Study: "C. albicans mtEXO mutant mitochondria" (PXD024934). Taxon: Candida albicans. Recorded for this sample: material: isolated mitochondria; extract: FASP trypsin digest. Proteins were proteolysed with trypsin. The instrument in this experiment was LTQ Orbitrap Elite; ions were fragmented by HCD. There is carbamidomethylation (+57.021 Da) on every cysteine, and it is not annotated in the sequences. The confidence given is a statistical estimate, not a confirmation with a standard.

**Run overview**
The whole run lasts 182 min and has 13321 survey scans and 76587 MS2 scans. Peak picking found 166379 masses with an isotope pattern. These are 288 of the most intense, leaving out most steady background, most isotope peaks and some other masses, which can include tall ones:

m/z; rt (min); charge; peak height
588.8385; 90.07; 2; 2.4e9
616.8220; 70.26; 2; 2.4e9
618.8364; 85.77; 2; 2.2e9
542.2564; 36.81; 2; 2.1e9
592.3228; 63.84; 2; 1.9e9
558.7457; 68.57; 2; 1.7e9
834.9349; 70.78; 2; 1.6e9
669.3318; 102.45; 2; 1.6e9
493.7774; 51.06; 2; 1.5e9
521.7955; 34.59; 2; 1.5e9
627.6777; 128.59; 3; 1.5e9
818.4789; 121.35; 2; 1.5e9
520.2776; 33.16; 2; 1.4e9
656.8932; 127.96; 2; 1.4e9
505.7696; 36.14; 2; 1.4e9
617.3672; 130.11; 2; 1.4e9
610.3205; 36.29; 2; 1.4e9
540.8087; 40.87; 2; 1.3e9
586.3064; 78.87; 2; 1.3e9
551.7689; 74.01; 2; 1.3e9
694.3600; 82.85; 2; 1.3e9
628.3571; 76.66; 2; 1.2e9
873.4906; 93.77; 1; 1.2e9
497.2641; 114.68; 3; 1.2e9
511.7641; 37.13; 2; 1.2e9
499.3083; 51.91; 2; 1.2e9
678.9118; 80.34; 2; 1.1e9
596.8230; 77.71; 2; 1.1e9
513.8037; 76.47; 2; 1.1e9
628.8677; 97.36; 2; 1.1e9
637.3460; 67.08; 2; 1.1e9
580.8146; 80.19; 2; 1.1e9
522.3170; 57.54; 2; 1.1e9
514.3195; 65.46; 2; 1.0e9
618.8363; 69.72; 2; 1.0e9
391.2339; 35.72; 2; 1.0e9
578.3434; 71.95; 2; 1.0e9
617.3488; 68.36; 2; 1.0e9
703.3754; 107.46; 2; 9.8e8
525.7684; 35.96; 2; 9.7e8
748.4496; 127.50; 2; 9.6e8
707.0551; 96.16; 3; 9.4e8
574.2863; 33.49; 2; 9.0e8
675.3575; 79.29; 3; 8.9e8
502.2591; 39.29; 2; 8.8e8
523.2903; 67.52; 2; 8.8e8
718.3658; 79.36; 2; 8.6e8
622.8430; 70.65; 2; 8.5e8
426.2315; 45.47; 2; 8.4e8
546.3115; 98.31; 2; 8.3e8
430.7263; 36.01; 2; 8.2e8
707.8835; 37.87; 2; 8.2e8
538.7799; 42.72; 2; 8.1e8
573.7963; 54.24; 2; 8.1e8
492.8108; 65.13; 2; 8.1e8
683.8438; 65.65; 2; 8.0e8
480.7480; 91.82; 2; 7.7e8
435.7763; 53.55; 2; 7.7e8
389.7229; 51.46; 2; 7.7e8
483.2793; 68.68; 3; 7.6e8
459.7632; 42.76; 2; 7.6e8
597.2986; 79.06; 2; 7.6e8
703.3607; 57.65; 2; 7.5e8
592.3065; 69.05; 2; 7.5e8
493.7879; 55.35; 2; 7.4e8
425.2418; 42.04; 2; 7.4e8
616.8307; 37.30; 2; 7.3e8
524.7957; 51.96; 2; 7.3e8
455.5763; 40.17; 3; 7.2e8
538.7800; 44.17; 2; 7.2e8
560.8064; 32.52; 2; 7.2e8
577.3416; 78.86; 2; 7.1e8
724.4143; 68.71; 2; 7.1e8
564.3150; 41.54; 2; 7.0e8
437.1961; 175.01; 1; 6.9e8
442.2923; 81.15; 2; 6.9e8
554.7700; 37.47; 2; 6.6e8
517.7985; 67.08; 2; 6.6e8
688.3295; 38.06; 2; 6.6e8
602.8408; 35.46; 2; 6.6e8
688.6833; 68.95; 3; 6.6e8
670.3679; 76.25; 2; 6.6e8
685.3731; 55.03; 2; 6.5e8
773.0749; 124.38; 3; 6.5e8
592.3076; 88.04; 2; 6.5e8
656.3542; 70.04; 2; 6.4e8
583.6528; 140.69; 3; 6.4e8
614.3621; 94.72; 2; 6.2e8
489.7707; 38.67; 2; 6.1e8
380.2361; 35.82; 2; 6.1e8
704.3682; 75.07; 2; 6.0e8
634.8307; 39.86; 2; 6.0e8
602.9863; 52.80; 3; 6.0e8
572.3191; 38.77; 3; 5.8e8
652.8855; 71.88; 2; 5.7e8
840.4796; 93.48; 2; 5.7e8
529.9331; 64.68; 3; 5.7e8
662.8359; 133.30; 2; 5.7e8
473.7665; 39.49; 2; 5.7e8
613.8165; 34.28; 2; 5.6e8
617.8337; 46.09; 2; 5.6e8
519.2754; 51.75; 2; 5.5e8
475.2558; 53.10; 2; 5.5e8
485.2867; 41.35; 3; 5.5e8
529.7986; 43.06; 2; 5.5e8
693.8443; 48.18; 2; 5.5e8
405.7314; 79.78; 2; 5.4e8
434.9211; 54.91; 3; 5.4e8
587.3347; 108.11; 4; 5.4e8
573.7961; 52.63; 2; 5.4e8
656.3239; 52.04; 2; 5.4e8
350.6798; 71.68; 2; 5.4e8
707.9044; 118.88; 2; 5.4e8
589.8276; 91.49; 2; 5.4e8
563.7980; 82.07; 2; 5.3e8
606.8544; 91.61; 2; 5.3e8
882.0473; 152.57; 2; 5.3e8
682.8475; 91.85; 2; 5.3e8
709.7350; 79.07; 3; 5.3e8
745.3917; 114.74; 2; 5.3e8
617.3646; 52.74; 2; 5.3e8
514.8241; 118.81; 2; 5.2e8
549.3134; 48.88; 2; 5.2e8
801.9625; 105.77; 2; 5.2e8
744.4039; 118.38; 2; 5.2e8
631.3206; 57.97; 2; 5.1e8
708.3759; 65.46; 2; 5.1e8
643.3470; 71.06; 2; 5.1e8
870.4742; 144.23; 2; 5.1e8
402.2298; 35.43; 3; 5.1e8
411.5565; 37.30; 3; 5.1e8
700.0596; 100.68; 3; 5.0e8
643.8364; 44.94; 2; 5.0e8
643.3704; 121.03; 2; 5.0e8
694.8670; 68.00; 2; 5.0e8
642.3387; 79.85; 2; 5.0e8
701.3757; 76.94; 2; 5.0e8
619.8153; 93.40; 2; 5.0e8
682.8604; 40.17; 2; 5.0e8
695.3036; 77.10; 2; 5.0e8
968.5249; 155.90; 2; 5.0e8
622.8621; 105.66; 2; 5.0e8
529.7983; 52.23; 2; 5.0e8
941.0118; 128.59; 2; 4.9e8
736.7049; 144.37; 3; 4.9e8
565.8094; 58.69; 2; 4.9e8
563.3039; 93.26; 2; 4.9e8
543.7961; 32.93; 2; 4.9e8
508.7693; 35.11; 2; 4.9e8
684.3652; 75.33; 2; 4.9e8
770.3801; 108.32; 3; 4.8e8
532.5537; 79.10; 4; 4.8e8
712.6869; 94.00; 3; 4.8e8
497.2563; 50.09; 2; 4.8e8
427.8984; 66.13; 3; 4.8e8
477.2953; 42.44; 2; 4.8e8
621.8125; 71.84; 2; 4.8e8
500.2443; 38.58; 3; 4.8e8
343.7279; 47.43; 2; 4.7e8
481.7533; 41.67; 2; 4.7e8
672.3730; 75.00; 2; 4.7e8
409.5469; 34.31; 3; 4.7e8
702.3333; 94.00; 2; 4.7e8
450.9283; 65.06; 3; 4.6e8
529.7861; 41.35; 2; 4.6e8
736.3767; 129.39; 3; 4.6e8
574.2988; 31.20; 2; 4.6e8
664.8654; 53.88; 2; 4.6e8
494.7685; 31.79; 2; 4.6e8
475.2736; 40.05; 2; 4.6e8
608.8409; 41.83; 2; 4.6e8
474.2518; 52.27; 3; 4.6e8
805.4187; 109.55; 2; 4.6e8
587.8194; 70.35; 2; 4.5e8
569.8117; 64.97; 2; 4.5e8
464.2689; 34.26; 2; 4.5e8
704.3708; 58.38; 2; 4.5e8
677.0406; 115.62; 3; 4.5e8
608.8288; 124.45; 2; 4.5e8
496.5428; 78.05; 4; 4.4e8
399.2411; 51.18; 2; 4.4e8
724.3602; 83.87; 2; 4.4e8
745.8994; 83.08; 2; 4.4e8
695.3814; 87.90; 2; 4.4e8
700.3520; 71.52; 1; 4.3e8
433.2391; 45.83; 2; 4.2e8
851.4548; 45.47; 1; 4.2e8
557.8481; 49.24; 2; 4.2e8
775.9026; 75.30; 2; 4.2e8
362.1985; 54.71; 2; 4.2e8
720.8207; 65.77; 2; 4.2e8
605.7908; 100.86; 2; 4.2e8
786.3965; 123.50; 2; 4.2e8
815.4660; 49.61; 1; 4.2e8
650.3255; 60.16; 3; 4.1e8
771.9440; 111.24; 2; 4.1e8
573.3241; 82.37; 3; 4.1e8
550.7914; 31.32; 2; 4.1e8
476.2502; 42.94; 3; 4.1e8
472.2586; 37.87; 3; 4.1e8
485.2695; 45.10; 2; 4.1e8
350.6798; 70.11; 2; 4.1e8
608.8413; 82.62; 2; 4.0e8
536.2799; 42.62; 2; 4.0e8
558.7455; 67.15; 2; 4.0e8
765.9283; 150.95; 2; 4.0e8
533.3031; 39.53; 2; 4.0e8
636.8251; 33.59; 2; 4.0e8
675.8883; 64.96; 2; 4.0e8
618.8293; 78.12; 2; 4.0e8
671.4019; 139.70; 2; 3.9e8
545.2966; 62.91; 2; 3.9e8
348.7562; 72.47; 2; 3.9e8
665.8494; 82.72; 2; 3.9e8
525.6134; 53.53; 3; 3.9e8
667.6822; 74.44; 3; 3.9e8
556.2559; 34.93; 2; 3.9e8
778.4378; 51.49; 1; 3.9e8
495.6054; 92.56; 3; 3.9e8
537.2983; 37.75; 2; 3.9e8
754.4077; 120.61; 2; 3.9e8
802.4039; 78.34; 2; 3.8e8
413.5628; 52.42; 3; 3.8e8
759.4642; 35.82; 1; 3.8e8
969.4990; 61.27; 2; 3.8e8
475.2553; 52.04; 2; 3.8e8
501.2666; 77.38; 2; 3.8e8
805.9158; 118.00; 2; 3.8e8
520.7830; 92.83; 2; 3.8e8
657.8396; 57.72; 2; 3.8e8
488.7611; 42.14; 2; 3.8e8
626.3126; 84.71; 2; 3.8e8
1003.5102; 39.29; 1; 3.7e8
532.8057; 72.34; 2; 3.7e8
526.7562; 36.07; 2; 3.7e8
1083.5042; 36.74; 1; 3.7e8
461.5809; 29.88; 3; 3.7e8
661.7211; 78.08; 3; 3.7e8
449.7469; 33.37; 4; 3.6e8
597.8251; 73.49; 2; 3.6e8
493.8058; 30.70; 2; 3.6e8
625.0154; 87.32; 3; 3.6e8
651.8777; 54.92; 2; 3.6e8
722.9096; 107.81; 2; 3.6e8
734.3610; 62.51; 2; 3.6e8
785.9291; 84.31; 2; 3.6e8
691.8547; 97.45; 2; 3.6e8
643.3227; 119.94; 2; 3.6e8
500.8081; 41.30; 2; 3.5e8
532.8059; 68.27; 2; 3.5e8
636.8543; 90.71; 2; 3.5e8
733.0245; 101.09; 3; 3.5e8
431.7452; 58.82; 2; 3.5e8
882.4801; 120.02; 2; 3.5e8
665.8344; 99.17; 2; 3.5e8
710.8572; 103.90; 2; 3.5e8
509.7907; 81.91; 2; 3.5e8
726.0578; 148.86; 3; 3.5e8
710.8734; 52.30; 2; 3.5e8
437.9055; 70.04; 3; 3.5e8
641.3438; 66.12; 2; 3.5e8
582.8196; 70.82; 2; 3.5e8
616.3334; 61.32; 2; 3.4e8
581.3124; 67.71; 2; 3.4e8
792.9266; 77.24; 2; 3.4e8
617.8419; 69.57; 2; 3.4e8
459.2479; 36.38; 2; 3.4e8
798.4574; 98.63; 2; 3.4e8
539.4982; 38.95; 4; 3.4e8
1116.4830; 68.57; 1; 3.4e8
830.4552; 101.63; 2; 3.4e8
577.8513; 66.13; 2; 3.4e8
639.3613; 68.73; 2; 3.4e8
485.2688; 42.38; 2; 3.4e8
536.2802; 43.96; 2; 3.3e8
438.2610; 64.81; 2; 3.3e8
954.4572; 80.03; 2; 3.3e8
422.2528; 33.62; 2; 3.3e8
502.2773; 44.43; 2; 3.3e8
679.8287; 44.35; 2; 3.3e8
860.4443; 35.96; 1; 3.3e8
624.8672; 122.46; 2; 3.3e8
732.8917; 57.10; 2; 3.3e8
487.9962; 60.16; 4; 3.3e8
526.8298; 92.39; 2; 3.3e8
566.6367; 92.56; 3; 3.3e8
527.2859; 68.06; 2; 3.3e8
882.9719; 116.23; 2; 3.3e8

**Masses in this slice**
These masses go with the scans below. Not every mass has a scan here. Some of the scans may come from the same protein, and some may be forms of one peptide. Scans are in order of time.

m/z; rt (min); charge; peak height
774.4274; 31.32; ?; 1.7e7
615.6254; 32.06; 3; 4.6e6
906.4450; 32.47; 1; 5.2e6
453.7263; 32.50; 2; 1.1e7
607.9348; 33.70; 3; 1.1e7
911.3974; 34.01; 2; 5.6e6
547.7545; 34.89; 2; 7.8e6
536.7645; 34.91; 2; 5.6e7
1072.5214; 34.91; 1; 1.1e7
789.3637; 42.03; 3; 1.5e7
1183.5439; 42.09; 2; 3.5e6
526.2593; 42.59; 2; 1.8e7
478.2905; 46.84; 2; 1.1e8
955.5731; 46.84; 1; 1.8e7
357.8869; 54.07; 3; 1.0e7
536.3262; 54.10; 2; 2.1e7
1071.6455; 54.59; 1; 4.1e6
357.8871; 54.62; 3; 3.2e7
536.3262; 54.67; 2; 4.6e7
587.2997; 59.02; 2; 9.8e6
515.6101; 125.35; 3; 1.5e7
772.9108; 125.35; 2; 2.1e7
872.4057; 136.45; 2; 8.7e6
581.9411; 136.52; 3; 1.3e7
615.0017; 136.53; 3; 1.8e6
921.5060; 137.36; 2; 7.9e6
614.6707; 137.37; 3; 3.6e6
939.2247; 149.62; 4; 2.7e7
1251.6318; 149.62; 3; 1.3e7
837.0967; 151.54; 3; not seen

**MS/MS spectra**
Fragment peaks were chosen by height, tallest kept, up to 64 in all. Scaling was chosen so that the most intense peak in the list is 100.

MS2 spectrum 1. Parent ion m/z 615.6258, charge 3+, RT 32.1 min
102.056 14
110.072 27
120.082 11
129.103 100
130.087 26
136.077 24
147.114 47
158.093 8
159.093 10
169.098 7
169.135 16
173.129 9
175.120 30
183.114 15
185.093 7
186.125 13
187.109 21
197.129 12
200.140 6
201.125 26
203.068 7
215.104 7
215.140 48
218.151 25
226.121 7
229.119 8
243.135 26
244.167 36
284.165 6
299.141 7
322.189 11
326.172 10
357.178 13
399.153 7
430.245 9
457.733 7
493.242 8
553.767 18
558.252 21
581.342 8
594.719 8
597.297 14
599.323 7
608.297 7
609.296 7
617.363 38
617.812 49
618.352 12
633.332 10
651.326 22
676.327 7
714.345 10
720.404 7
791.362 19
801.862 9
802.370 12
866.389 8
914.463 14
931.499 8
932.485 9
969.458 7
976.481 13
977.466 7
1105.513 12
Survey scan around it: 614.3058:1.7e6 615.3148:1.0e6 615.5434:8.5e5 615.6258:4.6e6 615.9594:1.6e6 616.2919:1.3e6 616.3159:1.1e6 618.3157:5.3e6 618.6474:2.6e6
Ions assigned: E immonium at 102.06, y1-H2O at 129.10, y1-NH3 at 130.09, y1 at 147.11, a2 at 215.14, b2 at 243.14, int. PVE at 326.17, int. ADDP at 399.15, y12^2+ at 651.33, y6 at 676.33, y7 at 791.36, y15^2+ at 801.86, y15^2+ 13C at 802.37, y16^2+ at 866.39, y9 at 976.48, y10 at 1105.51
Best hit: IEADDPVEGKN[+0.9840]GNETQK (0.95)
From: Mrs7p (MRS7, A0A1D8PCG9)

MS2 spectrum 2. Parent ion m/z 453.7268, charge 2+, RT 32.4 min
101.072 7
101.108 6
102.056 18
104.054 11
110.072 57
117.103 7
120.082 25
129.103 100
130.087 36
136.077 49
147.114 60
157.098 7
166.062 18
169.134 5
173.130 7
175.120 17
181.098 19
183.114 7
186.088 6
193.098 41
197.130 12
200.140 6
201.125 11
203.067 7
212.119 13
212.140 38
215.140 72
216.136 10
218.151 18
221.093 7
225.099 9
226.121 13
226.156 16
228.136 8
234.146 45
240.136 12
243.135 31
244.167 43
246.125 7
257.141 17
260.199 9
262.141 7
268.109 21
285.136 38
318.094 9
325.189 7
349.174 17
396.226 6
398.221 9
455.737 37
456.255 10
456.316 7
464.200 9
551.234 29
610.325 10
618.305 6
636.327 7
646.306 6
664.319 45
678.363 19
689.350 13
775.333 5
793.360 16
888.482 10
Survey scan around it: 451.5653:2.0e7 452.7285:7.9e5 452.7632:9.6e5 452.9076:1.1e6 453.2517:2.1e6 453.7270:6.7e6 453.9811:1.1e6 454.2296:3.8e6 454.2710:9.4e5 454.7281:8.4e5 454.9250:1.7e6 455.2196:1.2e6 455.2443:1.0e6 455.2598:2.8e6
Ions assigned: K immonium at 101.11, E immonium at 102.06, y1-H2O at 129.10, y1-NH3 at 130.09, y1 at 147.11, a2 at 215.14, y2-H2O at 216.14, y2 at 234.15, b2 at 243.14, int. SDD at 318.09, y3 at 349.17, y4 at 464.20, y5 at 551.23, y6-H2O at 646.31, y6 at 664.32, y7 at 793.36
Best hit: LELSDDSK (0.99)
From: Mrs7p (MRS7, A0A1D8PCG9)

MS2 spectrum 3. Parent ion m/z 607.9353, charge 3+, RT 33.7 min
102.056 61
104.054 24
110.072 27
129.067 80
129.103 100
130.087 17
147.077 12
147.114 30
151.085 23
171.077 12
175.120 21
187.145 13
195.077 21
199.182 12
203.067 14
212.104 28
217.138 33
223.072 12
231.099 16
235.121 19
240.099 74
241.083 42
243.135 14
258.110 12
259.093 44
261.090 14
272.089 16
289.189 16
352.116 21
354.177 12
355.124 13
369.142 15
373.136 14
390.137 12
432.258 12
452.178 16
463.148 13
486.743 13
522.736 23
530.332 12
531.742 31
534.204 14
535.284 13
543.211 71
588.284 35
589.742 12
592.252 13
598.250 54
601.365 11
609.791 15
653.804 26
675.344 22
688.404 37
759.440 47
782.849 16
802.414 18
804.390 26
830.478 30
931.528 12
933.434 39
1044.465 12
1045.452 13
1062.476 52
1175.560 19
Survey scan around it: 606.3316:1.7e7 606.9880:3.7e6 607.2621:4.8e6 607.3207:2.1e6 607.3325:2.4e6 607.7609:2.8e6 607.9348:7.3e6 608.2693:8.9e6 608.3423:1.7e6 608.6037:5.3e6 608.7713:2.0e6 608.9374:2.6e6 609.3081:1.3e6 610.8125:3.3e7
Ions assigned: a1 at 102.06, M immonium at 104.05, y1-H2O at 129.10, y1-NH3 at 130.09, y1 at 147.11, b2-H2O at 240.10, b2-NH3 at 241.08, b2 at 258.11, int. EEN-H2O at 355.12, b3-H2O at 369.14, int. EEN at 373.14, int. EEM at 390.14, y3 at 432.26, y8-H2O^2+ at 522.74, y8^2+ at 531.74, y9^2+ at 588.28, y10^2+ at 653.80, y5 at 675.34, y12^2+ at 782.85, y6 at 804.39, y7 at 933.43, y8-H2O at 1044.47, y8-NH3 at 1045.45, y8 at 1062.48, y9 at 1175.56
Best hit: EQEEMIEEENEREK (0.99)
From: Mrs7p (MRS7, A0A1D8PCG9)

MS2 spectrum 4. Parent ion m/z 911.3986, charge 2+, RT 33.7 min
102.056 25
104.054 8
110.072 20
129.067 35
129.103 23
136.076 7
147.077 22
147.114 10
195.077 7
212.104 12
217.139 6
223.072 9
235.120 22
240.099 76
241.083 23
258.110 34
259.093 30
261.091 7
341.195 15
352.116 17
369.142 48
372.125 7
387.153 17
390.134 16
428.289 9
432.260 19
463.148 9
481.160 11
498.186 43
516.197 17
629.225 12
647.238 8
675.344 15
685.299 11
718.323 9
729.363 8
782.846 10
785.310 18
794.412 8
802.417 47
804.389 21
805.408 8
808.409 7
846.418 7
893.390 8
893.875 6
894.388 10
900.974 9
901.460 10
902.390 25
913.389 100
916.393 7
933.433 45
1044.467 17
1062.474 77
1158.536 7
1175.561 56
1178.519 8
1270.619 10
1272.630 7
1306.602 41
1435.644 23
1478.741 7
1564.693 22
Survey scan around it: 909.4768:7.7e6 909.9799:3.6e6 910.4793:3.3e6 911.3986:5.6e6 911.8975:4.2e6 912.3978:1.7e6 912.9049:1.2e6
Same neutral mass as scan 3, at another charge and at about the same time. Recurring here: scan 3's y1, y3, y5, y6, y7, y8, y9 and y12^2+.
Ions assigned: a1 at 102.06, M immonium at 104.05, y1-H2O at 129.10, y1 at 147.11, b2-H2O at 240.10, b2-NH3 at 241.08, b2 at 258.11, int. EE at 259.09, int. EM at 261.09, b3-H2O at 369.14, int. EEM-H2O at 372.13, b3 at 387.15, int. EEM at 390.13, y3 at 432.26, b4-H2O at 498.19, b4 at 516.20, b5-H2O at 629.23, b5 at 647.24, y5 at 675.34, y11^2+ at 718.32, y12^2+ at 782.85, y6 at 804.39, precursor-H2O^2+ at 902.39, y7 at 933.43, y8-H2O at 1044.47, y8 at 1062.47, y9-NH3 at 1158.54, y9 at 1175.56, y10 at 1306.60, y11 at 1435.64, y12 at 1564.69
Best hit: EQEEMIEEENEREK (0.99)
From: Mrs7p (MRS7, A0A1D8PCG9)

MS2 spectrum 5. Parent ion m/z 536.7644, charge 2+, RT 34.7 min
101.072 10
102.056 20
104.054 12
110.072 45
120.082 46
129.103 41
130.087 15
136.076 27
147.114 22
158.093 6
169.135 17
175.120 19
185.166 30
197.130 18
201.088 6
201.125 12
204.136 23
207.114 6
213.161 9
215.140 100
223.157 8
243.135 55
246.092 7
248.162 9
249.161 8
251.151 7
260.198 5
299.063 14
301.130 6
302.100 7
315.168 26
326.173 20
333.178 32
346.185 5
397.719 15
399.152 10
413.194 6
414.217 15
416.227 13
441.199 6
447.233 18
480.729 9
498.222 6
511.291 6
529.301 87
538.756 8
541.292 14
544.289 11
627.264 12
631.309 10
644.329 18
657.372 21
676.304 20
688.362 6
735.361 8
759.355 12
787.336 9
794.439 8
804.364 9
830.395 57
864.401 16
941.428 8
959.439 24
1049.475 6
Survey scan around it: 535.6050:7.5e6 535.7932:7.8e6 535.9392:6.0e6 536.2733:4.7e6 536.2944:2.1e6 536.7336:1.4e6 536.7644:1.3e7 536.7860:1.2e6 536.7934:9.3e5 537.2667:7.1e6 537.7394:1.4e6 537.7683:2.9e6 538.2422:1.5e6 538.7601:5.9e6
Compared with scan 1, the neutral mass is about 772.34 Da lighter. Recurring here: that scan's b2 and y1. Moved by the same mass: that scan's y9 to 204.14 (y2 here), y10 to 333.18 (y3 here).
Ions assigned: E immonium at 102.06, y1-H2O at 129.10, y1-NH3 at 130.09, y1 at 147.11, int. PV-CO at 169.14, int. PV at 197.13, int. EA at 201.09, y2 at 204.14, a2 at 215.14, b2 at 243.14, int. ADD at 302.10, y3-H2O at 315.17, int. PVE at 326.17, y3 at 333.18, int. ADDP at 399.15, int. DPVE at 441.20, y5-H2O at 511.29, y5 at 529.30, y6 at 644.33, y7 at 759.36, y8 at 830.40, y9-H2O at 941.43, y9 at 959.44
Best hit: IEADDPVEGK (0.99)
From: Mrs7p (MRS7, A0A1D8PCG9)

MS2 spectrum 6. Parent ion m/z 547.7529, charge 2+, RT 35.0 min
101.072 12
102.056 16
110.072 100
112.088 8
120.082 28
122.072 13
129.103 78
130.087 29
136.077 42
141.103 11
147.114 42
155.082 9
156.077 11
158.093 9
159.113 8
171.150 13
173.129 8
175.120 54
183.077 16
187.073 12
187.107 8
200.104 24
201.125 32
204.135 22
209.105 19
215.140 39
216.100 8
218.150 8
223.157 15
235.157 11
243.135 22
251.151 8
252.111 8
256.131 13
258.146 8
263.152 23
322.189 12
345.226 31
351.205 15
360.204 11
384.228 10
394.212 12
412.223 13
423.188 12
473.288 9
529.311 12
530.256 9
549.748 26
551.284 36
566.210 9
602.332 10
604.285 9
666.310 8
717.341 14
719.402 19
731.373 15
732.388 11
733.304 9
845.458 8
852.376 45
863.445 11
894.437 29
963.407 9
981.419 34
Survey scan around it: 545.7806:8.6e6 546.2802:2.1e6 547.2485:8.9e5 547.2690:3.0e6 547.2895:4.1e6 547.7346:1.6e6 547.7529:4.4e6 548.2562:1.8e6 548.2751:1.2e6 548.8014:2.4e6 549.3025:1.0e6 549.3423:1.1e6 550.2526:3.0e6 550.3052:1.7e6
Relative to scan 5, the neutral mass is about 21.98 Da heavier. Recurring here: that scan's b2, y1 and y2. Shifted by that mass: that scan's y5 to 551.28, y6 to 666.31, y8 to 852.38, y9 to 981.42.
Ions assigned: E immonium at 102.06, y1-H2O at 129.10, y1-NH3 at 130.09, y1 at 147.11, y2-NH3 at 187.11, y2 at 204.14, a2 at 215.14, b2 at 243.14, y5 at 551.28, y6 at 666.31, y8 at 852.38, y9-H2O at 963.41, y9 at 981.42
Best hit: IEADDPVEGK with a sodium ion in place of a proton (+21.982 Da) (unlocalised) (0.90)
From: Mrs7p (MRS7, A0A1D8PCG9)

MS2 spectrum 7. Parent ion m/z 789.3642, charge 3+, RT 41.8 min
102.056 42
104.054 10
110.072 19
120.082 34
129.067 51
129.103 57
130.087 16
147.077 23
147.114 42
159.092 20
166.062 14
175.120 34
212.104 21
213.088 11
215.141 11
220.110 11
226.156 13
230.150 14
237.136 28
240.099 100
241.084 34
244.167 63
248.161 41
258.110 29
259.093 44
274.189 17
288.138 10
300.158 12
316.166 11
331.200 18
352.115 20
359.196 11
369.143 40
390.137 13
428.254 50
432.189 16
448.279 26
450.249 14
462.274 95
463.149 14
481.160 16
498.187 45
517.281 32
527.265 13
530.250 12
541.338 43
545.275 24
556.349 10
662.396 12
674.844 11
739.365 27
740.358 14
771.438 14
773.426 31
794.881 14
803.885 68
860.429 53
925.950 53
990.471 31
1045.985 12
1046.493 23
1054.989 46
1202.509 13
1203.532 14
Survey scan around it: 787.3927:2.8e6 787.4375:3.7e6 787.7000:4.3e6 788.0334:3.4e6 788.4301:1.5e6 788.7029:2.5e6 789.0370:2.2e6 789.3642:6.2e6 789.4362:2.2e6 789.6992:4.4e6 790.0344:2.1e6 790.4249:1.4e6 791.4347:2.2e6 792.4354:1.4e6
Compared with scan 3, this peptide measures about 544.29 Da heavier. The peaks in common include scan 3's b2 and y1. Shifted by that mass, divided by the ion's charge: that scan's y8^2+ to 803.89 (y13^2+ here), y9^2+ to 860.43 (y14^2+ here), y10^2+ to 925.95 (y15^2+ here), y12^2+ to 1054.99 (y17^2+ here).
Ions assigned: a1 at 102.06, M immonium at 104.05, y1-H2O at 129.10, y1-NH3 at 130.09, y1 at 147.11, y2-H2O at 230.15, b2-H2O at 240.10, b2-NH3 at 241.08, y2 at 248.16, b2 at 258.11, int. EE at 259.09, b3-H2O at 369.14, int. EEM at 390.14, y4 at 448.28, b4-H2O at 498.19, y11^2+ at 674.84, y12^2+ at 739.37, y13-H2O^2+ at 794.88, y13^2+ at 803.89, y14^2+ at 860.43, y15^2+ at 925.95, y16^2+ at 990.47, y17-H2O^2+ at 1045.99, y17-H2O^2+ 13C at 1046.49, y17^2+ at 1054.99
Best hit: EQEEMIEEENEREKDTVTK (0.99)
From: Mrs7p (MRS7, A0A1D8PCG9)

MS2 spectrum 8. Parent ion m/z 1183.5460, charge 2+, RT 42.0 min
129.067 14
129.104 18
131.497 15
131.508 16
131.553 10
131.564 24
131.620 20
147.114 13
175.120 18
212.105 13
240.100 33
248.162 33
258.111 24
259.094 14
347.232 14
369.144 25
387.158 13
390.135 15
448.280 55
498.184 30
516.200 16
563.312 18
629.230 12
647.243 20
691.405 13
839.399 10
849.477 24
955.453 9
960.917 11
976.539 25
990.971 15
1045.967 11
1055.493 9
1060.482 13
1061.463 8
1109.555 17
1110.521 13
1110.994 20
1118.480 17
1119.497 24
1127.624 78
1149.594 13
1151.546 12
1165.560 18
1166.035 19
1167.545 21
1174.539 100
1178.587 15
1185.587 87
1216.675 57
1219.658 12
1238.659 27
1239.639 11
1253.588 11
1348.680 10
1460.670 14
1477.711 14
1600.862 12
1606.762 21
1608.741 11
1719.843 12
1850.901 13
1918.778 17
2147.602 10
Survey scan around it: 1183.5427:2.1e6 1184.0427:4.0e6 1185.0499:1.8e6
Same neutral mass as scan 7, at another charge and at about the same time. Shared peaks include that scan's b2, y1, y2 and y4.
Ions assigned: y1-H2O at 129.10, y1 at 147.11, b2-H2O at 240.10, y2 at 248.16, b2 at 258.11, int. EE at 259.09, y3 at 347.23, b3-H2O at 369.14, b3 at 387.16, int. EEM at 390.14, y4 at 448.28, b4-H2O at 498.18, b4 at 516.20, y5 at 563.31, b5-H2O at 629.23, b5 at 647.24, y6 at 691.41, y8 at 976.54, y17-H2O^2+ at 1045.97, y18-NH3^2+ at 1110.52, precursor-H2O^2+ at 1174.54, y10 at 1219.66, y11 at 1348.68, y12-NH3 at 1460.67, y12 at 1477.71, y13 at 1606.76, y14 at 1719.84, y15 at 1850.90, b15 at 1918.78
Best hit: EQEEMIEEENEREKDTVTK (0.99)
From: Mrs7p (MRS7, A0A1D8PCG9)

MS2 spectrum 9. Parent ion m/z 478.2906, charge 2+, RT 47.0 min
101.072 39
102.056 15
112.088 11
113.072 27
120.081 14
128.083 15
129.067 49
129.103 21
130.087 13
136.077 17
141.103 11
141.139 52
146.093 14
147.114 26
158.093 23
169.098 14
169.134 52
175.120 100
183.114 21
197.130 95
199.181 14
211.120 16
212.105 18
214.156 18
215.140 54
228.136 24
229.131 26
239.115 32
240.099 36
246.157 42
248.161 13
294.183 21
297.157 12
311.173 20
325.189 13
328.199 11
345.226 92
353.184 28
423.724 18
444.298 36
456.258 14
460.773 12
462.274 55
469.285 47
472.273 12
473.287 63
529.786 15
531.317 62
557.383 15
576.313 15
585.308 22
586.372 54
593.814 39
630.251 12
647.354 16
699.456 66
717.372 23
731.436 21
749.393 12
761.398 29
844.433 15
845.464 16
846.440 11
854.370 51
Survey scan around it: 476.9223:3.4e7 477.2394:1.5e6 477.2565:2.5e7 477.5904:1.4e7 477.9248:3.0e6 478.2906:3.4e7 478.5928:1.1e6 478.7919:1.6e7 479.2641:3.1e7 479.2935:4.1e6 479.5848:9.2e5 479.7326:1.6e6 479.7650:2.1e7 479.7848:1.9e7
Ions assigned: a1 at 101.07, R-NH3 immonium at 112.09, y1-NH3 at 158.09, y1 at 175.12, a2 at 229.13, b2-H2O at 239.12, b2-NH3 at 240.10, y2 at 246.16, y3-NH3 at 328.20, y3 at 345.23, b3-NH3 at 353.18, y4-NH3 at 456.26, precursor-H2O^2+ at 469.29, y4 at 473.29, y5 at 586.37, y6 at 699.46
Best hit: QQLIQVAR (0.99)
From: Mrs7p (MRS7, A0A1D8PCG9)

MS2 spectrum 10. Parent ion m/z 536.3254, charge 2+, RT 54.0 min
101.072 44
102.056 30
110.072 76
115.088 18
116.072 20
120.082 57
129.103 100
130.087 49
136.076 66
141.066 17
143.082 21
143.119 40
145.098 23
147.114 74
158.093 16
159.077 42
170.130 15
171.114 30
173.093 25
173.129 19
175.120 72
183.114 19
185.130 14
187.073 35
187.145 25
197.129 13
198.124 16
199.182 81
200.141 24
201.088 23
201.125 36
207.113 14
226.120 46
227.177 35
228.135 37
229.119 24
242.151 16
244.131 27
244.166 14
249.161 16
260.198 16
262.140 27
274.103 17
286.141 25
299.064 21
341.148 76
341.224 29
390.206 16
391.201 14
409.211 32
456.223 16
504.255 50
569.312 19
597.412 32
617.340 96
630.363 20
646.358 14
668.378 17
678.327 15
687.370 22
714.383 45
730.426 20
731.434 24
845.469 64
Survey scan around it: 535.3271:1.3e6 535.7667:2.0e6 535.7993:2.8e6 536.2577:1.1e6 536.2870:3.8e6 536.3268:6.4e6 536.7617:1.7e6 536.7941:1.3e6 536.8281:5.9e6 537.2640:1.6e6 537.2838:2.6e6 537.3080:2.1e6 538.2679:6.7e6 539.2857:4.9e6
Ions assigned: y1-H2O at 129.10, y1-NH3 at 130.09, y1 at 147.11, a2 at 199.18, b2 at 227.18, y2-H2O at 244.13, y2 at 262.14, b3 at 341.22, y6 at 731.43, y7 at 845.47
Best hit: LLNIIKDDK (0.90)
From: Mrs7p (MRS7, A0A1D8PCG9)

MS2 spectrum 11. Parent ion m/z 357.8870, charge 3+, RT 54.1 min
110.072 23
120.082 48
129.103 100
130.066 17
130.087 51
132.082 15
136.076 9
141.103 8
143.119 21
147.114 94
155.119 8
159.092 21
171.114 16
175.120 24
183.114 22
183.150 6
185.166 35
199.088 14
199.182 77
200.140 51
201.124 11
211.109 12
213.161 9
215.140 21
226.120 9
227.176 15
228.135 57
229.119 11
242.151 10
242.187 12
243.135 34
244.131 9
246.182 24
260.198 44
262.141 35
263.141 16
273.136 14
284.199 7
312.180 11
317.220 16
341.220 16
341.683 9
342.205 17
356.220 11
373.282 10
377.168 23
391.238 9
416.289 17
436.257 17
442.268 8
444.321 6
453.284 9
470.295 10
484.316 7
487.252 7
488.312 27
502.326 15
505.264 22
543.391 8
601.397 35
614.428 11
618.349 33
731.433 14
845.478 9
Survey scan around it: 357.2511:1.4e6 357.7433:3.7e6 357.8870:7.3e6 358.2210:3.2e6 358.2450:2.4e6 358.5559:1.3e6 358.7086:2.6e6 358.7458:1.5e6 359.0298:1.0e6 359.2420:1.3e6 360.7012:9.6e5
Same neutral mass as scan 10, in a different charge state and at about the same time. Recurring here: that scan's b2, b3, y1, y2, y6 and y7.
Ions assigned: y1-H2O at 129.10, y1-NH3 at 130.09, y1 at 147.11, a2 at 199.18, b2 at 227.18, y2-H2O at 244.13, y2 at 262.14, b3 at 341.22, y3 at 377.17, y4-H2O at 487.25, y4 at 505.26, y5 at 618.35, y6 at 731.43, y7 at 845.48
Best hit: LLNIIKDDK (0.99)
From: Mrs7p (MRS7, A0A1D8PCG9)

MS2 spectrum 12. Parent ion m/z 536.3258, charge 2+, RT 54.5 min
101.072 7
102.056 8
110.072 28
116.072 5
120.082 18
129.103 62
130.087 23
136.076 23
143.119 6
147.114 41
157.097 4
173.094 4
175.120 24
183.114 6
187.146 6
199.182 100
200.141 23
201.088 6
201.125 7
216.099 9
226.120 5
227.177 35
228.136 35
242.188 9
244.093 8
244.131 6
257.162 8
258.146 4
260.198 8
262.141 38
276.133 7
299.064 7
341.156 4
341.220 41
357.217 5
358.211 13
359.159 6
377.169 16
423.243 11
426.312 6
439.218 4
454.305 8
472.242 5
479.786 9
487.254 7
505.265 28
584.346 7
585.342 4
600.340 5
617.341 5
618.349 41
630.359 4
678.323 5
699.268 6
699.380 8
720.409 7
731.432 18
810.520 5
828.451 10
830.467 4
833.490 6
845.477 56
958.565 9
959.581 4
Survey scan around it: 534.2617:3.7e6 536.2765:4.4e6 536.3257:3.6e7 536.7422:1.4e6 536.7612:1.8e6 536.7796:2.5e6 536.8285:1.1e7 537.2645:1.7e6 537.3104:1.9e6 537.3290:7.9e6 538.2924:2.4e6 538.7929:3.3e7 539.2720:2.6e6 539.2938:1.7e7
The same precursor as scan 10. Recurring here: scan 10's b2, b3, y1, y2, y6 and y7.
Ions assigned: y1-H2O at 129.10, y1-NH3 at 130.09, y1 at 147.11, a2 at 199.18, int. LN-CO at 200.14, b2 at 227.18, int. LN at 228.14, int. IK at 242.19, y2-H2O at 244.13, y2 at 262.14, b3 at 341.22, y6-H2O^2+ at 357.22, y3-H2O at 359.16, y3 at 377.17, y7^2+ at 423.24, a4 at 426.31, b4 at 454.31, int. IKDD at 472.24, y8^2+ at 479.79, y4-H2O at 487.25, y4 at 505.27, y5-H2O at 600.34, y5 at 618.35, y6 at 731.43, b7 at 810.52, y7-NH3 at 828.45, y7 at 845.48, y8 at 958.57
Best hit: LLNIIKDDK (0.99)
From: Mrs7p (MRS7, A0A1D8PCG9)

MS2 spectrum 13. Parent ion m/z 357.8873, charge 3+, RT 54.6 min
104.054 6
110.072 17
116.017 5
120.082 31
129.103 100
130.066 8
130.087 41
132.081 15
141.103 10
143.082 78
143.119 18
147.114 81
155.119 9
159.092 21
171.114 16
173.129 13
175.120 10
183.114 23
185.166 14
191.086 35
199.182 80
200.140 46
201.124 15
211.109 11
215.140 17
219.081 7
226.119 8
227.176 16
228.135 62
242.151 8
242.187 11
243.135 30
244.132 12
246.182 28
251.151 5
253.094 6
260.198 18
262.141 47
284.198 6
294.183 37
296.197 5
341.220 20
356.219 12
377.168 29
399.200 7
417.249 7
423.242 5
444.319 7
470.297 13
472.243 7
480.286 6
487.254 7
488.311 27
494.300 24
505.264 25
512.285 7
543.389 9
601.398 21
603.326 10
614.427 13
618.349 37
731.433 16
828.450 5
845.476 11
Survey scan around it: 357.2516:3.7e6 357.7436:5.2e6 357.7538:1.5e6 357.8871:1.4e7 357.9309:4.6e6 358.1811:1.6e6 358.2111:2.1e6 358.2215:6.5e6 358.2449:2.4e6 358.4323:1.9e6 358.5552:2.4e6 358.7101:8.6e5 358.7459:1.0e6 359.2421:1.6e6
The same precursor as scan 11. Recurring here: scan 11's b3, y1, y2, y3, y4, y5, y6 and y7.
Ions assigned: y1-H2O at 129.10, y1-NH3 at 130.09, y1 at 147.11, a2 at 199.18, b2 at 227.18, y2-H2O at 244.13, y2 at 262.14, b3 at 341.22, y3 at 377.17, y7^2+ at 423.24, int. IIKD at 470.30, int. IKDD at 472.24, y4-H2O at 487.25, y4 at 505.26, y5 at 618.35, y6 at 731.43, y7-NH3 at 828.45, y7 at 845.48
Best hit: LLNIIKDDK (0.99)
From: Mrs7p (MRS7, A0A1D8PCG9)

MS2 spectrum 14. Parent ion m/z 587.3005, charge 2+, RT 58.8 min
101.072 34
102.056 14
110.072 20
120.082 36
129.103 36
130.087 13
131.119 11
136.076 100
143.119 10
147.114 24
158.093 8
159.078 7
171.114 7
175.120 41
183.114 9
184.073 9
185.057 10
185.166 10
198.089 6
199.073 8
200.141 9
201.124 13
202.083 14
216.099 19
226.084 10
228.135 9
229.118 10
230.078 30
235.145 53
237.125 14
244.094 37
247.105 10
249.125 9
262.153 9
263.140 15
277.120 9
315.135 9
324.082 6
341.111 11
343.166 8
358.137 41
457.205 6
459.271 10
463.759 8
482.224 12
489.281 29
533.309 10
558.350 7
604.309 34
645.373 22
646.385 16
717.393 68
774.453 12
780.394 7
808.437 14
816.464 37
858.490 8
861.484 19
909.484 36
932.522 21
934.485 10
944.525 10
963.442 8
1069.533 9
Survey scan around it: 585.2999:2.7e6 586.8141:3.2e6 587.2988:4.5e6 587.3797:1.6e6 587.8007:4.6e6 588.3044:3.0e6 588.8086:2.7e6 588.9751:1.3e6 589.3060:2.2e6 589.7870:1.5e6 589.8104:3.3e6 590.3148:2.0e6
Ions assigned: Q immonium at 101.07, y1-NH3 at 158.09, y1 at 175.12, a2 at 202.08, b2 at 230.08, y2 at 262.15, b3-NH3 at 341.11, int. DQV at 343.17, b3 at 358.14, b4 at 457.21, y8-H2O^2+ at 463.76, y4 at 489.28, y5 at 604.31, y6 at 717.39, y7 at 816.46, y8 at 944.53
Best hit: NDQVLDNLSR (0.99)
From: Mrs7p (MRS7, A0A1D8PCG9)

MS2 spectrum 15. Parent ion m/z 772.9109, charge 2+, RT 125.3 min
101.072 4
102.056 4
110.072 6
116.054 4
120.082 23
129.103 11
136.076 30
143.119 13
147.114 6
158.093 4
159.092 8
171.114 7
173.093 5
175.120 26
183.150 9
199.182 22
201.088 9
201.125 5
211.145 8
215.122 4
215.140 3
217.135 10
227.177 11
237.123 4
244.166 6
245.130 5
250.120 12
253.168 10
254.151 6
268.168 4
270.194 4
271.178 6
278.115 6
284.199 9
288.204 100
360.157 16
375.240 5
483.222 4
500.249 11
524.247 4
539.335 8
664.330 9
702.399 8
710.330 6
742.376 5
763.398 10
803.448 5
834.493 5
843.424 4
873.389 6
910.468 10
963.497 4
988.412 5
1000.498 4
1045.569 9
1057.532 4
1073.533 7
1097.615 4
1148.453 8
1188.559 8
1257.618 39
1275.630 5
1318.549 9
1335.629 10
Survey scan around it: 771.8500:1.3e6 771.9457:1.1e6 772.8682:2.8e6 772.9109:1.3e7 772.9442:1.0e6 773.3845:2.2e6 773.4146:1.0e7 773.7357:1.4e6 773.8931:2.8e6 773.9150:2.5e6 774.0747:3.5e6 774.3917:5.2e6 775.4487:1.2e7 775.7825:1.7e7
Ions assigned: E immonium at 102.06, y1-NH3 at 158.09, W immonium at 159.09, y1 at 175.12, b2-NH3 at 253.17, b2 at 270.19, y2-NH3 at 271.18, y2 at 288.20, b4-NH3 at 483.22, b4 at 500.25, y5 at 702.40, b6 at 742.38, y6 at 803.45, b7 at 843.42, y8 at 1045.57, b10 at 1257.62, y10 at 1275.63
Best hit: LRDDLETWLDLR (0.99)
From: Mrs7p (MRS7, A0A1D8PCG9)

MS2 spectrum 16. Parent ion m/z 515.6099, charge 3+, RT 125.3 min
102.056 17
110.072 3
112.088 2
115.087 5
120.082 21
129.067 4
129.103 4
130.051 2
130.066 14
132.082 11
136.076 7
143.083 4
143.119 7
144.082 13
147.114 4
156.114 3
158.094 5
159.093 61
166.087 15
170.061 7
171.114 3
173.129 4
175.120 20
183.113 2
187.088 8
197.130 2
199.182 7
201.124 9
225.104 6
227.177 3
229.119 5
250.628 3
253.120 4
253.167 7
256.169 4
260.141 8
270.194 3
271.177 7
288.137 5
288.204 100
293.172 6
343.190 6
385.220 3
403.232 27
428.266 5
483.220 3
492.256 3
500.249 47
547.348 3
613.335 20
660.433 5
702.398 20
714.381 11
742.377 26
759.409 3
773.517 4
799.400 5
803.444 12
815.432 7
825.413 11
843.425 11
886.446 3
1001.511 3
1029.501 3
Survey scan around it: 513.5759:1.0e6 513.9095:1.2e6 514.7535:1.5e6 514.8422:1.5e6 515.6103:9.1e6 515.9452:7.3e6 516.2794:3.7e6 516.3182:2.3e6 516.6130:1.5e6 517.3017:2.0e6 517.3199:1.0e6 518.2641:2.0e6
Same neutral mass as scan 15, in a different charge state and at about the same time. Shared peaks include that scan's b2, b4, b6, b7, y1, y2, y5 and y6.
Ions assigned: E immonium at 102.06, R-NH3 immonium at 112.09, y1-NH3 at 158.09, W immonium at 159.09, y1 at 175.12, int. DL-CO at 201.12, int. DL at 229.12, b4^2+ at 250.63, b2-NH3 at 253.17, int. TW-CO at 260.14, b2 at 270.19, y2-NH3 at 271.18, int. TW at 288.14, y2 at 288.20, y5-NH3^2+ at 343.19, b3 at 385.22, y3 at 403.23, b4-NH3 at 483.22, b4 at 500.25, b5 at 613.34, y5 at 702.40, a6 at 714.38, b6 at 742.38, y6 at 803.44, a7 at 815.43, b7-H2O at 825.41, b7 at 843.43, a8 at 1001.51, b8 at 1029.50
Best hit: LRDDLETWLDLR (0.99)
From: Mrs7p (MRS7, A0A1D8PCG9)

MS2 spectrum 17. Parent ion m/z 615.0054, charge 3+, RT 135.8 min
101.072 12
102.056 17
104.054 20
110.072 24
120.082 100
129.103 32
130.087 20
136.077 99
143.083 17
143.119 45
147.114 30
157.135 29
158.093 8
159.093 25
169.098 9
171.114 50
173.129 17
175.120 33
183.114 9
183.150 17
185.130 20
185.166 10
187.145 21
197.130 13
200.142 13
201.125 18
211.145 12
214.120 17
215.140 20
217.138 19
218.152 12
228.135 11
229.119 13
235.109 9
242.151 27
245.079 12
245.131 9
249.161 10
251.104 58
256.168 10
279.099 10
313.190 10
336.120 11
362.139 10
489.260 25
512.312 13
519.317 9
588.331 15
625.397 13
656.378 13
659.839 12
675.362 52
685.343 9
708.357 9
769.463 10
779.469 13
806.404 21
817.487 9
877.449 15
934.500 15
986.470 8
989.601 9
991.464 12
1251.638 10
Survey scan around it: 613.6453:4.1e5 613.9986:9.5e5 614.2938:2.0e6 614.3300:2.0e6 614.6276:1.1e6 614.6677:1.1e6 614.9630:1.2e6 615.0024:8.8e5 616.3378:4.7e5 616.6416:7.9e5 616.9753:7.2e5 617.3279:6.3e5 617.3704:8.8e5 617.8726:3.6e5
Ions assigned: nothing assigned
Best hit: unassigned

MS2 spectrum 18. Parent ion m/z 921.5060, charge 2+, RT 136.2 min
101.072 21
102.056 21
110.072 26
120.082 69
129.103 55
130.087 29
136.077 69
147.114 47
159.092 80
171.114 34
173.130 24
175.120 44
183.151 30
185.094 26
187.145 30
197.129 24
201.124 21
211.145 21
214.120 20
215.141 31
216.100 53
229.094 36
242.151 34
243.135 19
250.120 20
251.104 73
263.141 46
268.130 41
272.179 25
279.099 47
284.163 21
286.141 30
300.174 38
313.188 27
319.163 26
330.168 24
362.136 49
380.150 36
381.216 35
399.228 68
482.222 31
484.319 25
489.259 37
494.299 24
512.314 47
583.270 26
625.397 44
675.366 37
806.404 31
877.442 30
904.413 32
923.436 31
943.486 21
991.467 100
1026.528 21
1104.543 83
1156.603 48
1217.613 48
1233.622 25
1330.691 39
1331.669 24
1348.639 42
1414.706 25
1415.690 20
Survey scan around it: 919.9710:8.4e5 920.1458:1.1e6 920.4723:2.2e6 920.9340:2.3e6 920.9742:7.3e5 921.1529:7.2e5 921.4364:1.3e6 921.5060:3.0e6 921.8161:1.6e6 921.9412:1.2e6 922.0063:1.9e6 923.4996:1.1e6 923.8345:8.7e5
Ions assigned: y1-H2O at 129.10, y1-NH3 at 130.09, Y immonium at 136.08, y1 at 147.11, a2 at 183.15, b2 at 211.15, int. PST-H2O at 268.13, int. PST at 286.14, y3 at 319.16, b4-H2O at 381.22, b4 at 399.23, y4 at 482.22, a5 at 484.32, b5-H2O at 494.30, b5 at 512.31, y5 at 583.27, b6 at 625.40, y8 at 904.41, y10 at 1104.54, y11 at 1217.61, y12 at 1330.69
Best hit: IPSTLLILSSAYTYGDK (0.99)
From: Mrs7p (MRS7, A0A1D8PCG9)
Likely interfering peptide: DYTLDELNAMSVWQR (2+), giving y1 at 175.12, b2 at 279.10, b3 at 380.15, y3 at 489.26, y5 at 675.37, y6 at 806.40, y7 at 877.44, y11 at 1348.64

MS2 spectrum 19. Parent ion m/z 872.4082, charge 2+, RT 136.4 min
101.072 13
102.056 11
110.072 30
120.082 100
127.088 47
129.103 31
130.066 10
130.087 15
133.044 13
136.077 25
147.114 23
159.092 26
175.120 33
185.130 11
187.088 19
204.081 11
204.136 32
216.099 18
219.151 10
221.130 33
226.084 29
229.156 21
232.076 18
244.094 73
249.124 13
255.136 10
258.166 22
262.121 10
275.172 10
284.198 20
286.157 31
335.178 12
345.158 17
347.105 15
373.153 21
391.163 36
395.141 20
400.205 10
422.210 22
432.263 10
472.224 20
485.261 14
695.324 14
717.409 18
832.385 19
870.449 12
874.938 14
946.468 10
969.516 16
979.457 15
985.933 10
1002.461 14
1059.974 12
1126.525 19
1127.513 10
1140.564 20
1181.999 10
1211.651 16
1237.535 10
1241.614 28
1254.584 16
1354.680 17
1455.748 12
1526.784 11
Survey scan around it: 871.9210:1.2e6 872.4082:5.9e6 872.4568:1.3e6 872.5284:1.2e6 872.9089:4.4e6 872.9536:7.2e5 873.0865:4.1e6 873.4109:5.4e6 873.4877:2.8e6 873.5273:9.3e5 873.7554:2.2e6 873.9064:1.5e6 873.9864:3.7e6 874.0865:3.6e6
Ions assigned: Q immonium at 101.07, a1 at 102.06, H immonium at 110.07, F immonium at 120.08, y1-H2O at 129.10, y1-NH3 at 130.09, C(cam) immonium at 133.04, y1 at 147.11, y2 at 204.14, a2 at 216.10, b2-H2O at 226.08, b2 at 244.09, int. NF at 262.12, y3 at 335.18, b3-H2O at 373.15, b3 at 391.16, y4 at 422.21, b4-H2O at 472.22, y6 at 695.32, y7 at 832.39, y8 at 979.46, y9 at 1126.53, y10 at 1254.58
Best hit: ENFVQFFHCISMGK (0.99)
From: Mrs7p (MRS7, A0A1D8PCG9)
Likely interfering peptide: VWNTIGECMATLTGHNDWVSAVR (3+), giving y1 at 175.12, b2 at 286.16, y6 at 717.41, y10 at 1140.56, y11 at 1241.61, y13 at 1455.75, y14 at 1526.78

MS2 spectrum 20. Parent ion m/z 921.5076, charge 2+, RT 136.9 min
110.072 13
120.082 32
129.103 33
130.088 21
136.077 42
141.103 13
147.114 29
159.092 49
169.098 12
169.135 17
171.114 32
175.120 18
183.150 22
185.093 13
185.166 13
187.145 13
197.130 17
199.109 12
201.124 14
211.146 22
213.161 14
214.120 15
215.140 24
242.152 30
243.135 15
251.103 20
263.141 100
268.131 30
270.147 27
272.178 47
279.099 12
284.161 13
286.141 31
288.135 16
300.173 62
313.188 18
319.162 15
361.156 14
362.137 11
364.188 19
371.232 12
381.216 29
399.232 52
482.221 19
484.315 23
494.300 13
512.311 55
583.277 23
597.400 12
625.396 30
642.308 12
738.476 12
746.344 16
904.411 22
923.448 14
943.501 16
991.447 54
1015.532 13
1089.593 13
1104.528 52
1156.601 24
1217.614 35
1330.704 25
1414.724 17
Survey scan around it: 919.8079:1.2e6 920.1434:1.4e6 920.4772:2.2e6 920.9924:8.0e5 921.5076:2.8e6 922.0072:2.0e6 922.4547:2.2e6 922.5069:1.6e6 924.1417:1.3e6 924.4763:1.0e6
The same precursor as scan 18. Recurring here: that scan's b6, y1, y3, y5, y8, y10, y11 and y12.
Ions assigned: y1-H2O at 129.10, y1-NH3 at 130.09, Y immonium at 136.08, y1 at 147.11, a2 at 183.15, b2 at 211.15, int. PST-H2O at 268.13, int. PST at 286.14, y3 at 319.16, b4-H2O at 381.22, a5 at 484.32, b5-H2O at 494.30, b5 at 512.31, y5 at 583.28, a6 at 597.40, b6 at 625.40, b7 at 738.48, y6 at 746.34, y8 at 904.41, y9 at 991.45, y10 at 1104.53, y11 at 1217.61, y12 at 1330.70
Best hit: IPSTLLILSSAYTYGDK (0.99)
From: Mrs7p (MRS7, A0A1D8PCG9)

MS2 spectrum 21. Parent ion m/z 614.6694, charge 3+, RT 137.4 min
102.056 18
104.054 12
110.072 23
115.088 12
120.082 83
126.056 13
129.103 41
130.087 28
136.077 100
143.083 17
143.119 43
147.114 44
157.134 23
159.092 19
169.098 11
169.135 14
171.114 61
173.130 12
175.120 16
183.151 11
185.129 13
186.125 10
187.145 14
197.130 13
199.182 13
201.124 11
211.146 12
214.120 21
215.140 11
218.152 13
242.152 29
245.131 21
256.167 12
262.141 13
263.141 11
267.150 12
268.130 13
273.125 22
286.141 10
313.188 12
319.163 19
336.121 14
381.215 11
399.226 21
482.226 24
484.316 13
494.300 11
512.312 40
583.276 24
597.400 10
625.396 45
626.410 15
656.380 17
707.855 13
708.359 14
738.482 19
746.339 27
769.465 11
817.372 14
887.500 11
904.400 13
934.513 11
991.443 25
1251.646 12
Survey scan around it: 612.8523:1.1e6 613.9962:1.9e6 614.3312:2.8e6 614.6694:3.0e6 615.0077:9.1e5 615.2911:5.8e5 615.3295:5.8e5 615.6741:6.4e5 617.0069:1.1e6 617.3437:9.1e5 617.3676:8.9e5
Same neutral mass as scan 18, at another charge. Shared peaks include scan 18's b2, b4, b5, b6, y1, y3, y4 and y5.
Ions assigned: y1-H2O at 129.10, y1-NH3 at 130.09, Y immonium at 136.08, y1 at 147.11, a2 at 183.15, b2 at 211.15, y2 at 262.14, int. PST-H2O at 268.13, int. PST at 286.14, y3 at 319.16, int. YGD at 336.12, b4-H2O at 381.22, b4 at 399.23, y4 at 482.23, a5 at 484.32, b5-H2O at 494.30, b5 at 512.31, y5 at 583.28, a6 at 597.40, b6 at 625.40, b7 at 738.48, y6 at 746.34, y7 at 817.37, y9 at 991.44
Best hit: IPSTLLILSSAYTYGDK (0.99)
From: Mrs7p (MRS7, A0A1D8PCG9)
Likely interfering peptide: VAAAIYGDFYLHSTIAK (3+), giving b2 at 171.11, y2 at 218.15, b3 at 242.15, b4 at 313.19, y6 at 656.38, y7 at 769.47, y11 at 1251.65

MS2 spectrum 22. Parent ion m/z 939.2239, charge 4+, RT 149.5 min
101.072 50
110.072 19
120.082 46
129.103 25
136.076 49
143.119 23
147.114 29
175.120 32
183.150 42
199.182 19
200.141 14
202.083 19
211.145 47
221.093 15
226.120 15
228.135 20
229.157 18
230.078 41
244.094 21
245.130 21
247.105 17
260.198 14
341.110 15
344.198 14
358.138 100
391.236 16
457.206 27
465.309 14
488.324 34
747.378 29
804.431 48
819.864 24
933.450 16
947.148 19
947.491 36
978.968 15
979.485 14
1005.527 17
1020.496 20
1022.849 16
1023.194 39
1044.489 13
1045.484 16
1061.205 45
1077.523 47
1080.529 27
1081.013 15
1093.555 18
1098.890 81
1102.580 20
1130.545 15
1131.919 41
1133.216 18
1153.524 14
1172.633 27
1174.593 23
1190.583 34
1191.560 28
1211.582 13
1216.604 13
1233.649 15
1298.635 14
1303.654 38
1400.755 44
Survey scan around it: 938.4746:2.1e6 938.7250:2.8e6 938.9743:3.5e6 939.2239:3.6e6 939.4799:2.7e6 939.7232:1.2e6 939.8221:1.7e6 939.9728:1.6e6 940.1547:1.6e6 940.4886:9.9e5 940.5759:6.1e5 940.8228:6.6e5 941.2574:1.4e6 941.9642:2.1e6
Ions assigned: Q immonium at 101.07, F immonium at 120.08, Y immonium at 136.08, y1 at 175.12, a2 at 202.08, b2 at 230.08, b3-NH3 at 341.11, b3 at 358.14, b4 at 457.21, y4 at 488.32, b13^2+ at 747.38, y24^3+ at 947.15, y16^2+ at 978.97, y9 at 1005.53, y26^3+ at 1022.85, y17^2+ at 1044.49, y27^3+ at 1061.21, y28^3+ at 1098.89, y29^3+ at 1131.92, y30^3+ at 1174.59, y22^2+ at 1298.64
Best hit: NDQVLDNLSRPQLVAMCNYMNLRPFGTDSILR via the M+3 peak (0.80); else NDQVLDN[+0.9840]LSRPQLVAMCNYMNLRPFGTDSILR via the M+2 peak (0.05)
Either deamidation, or the instrument picked a heavier isotope.
From: Mrs7p (MRS7, A0A1D8PCG9)

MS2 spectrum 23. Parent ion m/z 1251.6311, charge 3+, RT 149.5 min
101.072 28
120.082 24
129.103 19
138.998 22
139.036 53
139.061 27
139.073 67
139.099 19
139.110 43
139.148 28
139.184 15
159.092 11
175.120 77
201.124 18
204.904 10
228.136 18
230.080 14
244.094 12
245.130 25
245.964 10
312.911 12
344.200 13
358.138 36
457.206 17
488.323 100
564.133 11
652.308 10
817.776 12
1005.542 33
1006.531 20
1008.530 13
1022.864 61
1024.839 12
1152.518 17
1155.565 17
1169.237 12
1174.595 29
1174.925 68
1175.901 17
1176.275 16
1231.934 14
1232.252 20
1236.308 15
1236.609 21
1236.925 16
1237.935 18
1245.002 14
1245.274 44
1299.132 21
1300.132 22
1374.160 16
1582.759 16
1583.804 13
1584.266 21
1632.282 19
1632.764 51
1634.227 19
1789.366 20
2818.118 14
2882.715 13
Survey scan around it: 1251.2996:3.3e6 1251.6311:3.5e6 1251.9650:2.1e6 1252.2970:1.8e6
Ions assigned: Q immonium at 101.07, F immonium at 120.08, y1 at 175.12, b2 at 230.08, b3 at 358.14, b4 at 457.21, y4 at 488.32, y9 at 1005.54, b10 at 1155.57, y30^3+ at 1174.93, precursor-H2O^3+ at 1245.27, y22^2+ at 1299.13, b23^2+ at 1374.16, y27-H2O^2+ at 1582.76, b28^2+ at 1632.76, b31^2+ at 1789.37
Best hit: NDQVLDNLSRPQLVAMCN[+0.9840]YMNLRPFGTDSILR via the M+1 peak (0.25); else NDQVLDNLSRPQLVAMCNYMN[+0.9840]LRPFGTDSILR via the M+1 peak (0.15); else NDQVLDNLSRPQLVAMCNYMNLRPFGTDSILR via the M+2 peak (0.10); else NDQVLDNLSRPQ[+0.9840]LVAMCNYMNLRPFGTDSILR via the M+1 peak (0.05)
Either deamidation, or the instrument picked a heavier isotope.
From: Mrs7p (MRS7, A0A1D8PCG9), if the peptide is right

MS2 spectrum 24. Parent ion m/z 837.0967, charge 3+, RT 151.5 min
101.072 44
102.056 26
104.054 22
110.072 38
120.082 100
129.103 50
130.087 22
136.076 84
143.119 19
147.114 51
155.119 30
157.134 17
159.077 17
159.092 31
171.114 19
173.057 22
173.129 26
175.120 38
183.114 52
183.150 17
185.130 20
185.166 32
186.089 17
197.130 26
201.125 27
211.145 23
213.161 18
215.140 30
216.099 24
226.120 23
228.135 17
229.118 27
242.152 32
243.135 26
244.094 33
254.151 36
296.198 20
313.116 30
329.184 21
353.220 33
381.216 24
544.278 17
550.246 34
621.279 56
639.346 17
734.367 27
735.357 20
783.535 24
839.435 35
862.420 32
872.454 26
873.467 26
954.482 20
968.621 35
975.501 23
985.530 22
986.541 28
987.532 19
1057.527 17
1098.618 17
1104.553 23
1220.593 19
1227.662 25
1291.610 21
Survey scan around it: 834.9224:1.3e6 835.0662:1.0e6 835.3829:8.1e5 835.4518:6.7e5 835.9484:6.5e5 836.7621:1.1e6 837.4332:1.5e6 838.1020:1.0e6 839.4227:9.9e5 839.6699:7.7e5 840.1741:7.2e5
Ions assigned: Q immonium at 101.07, E immonium at 102.06, Y immonium at 136.08, y1 at 175.12, a2 at 185.17, b2 at 213.16, y4 at 550.25, y5 at 621.28, y6 at 734.37, y7 at 862.42, y8 at 975.50, y9 at 1104.55
Best hit: VIDYEGVDSLSILELQLACSQR via the M+1 peak (0.90)
From: Mrs7p (MRS7, A0A1D8PCG9)

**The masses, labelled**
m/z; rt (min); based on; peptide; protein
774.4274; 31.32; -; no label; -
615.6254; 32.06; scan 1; IEADDPVEGKN[+0.9840]GNETQK; MRS7
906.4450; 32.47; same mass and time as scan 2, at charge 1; LELSDDSK; MRS7
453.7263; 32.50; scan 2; LELSDDSK; MRS7
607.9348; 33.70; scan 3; EQEEMIEEENEREK; MRS7
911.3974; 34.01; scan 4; EQEEMIEEENEREK; MRS7
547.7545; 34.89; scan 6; IEADDPVEGK + a sodium ion in place of a proton (+21.982 Da) (site open); MRS7
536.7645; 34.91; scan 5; IEADDPVEGK; MRS7
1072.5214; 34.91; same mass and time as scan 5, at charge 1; IEADDPVEGK; MRS7
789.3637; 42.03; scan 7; EQEEMIEEENEREKDTVTK; MRS7
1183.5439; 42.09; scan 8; EQEEMIEEENEREKDTVTK; MRS7
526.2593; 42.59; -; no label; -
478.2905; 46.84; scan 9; QQLIQVAR; MRS7
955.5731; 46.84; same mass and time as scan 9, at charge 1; QQLIQVAR; MRS7
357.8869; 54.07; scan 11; LLNIIKDDK; MRS7
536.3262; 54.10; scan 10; LLNIIKDDK; MRS7
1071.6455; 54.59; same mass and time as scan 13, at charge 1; LLNIIKDDK; MRS7
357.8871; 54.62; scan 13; LLNIIKDDK; MRS7
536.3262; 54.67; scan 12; LLNIIKDDK; MRS7
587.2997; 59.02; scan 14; NDQVLDNLSR; MRS7
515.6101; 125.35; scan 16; LRDDLETWLDLR; MRS7
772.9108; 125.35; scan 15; LRDDLETWLDLR; MRS7
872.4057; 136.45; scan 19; ENFVQFFHCISMGK; MRS7
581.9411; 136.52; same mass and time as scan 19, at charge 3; ENFVQFFHCISMGK; MRS7
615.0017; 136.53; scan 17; no label; -
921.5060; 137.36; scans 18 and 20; IPSTLLILSSAYTYGDK; MRS7
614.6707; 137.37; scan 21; IPSTLLILSSAYTYGDK; MRS7
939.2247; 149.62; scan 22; NDQVLDNLSRPQLVAMCNYMNLRPFGTDSILR via the M+3 peak (uncertain); MRS7
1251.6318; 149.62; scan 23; NDQVLDNLSRPQLVAMCN[+0.9840]YMNLRPFGTDSILR via the M+1 peak (only a guess); MRS7, if the peptide is right
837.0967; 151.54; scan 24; VIDYEGVDSLSILELQLACSQR via the M+1 peak; MRS7

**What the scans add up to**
- Scans 1, 2, 3, 4, 5, 6, 7, 8, 9, 10, 11, 12, 13, 14, 15, 16, 18, 19, 20, 21, 22 and 24: 13 peptides of Mrs7p (MRS7, A0A1D8PCG9). These scans cover residues 241-254, 259-266, 270-301, 308-338, 350-361, 366-382, 410-417, 425-443 and 463-479 of its 508 residues. Scan 23 may belong here too.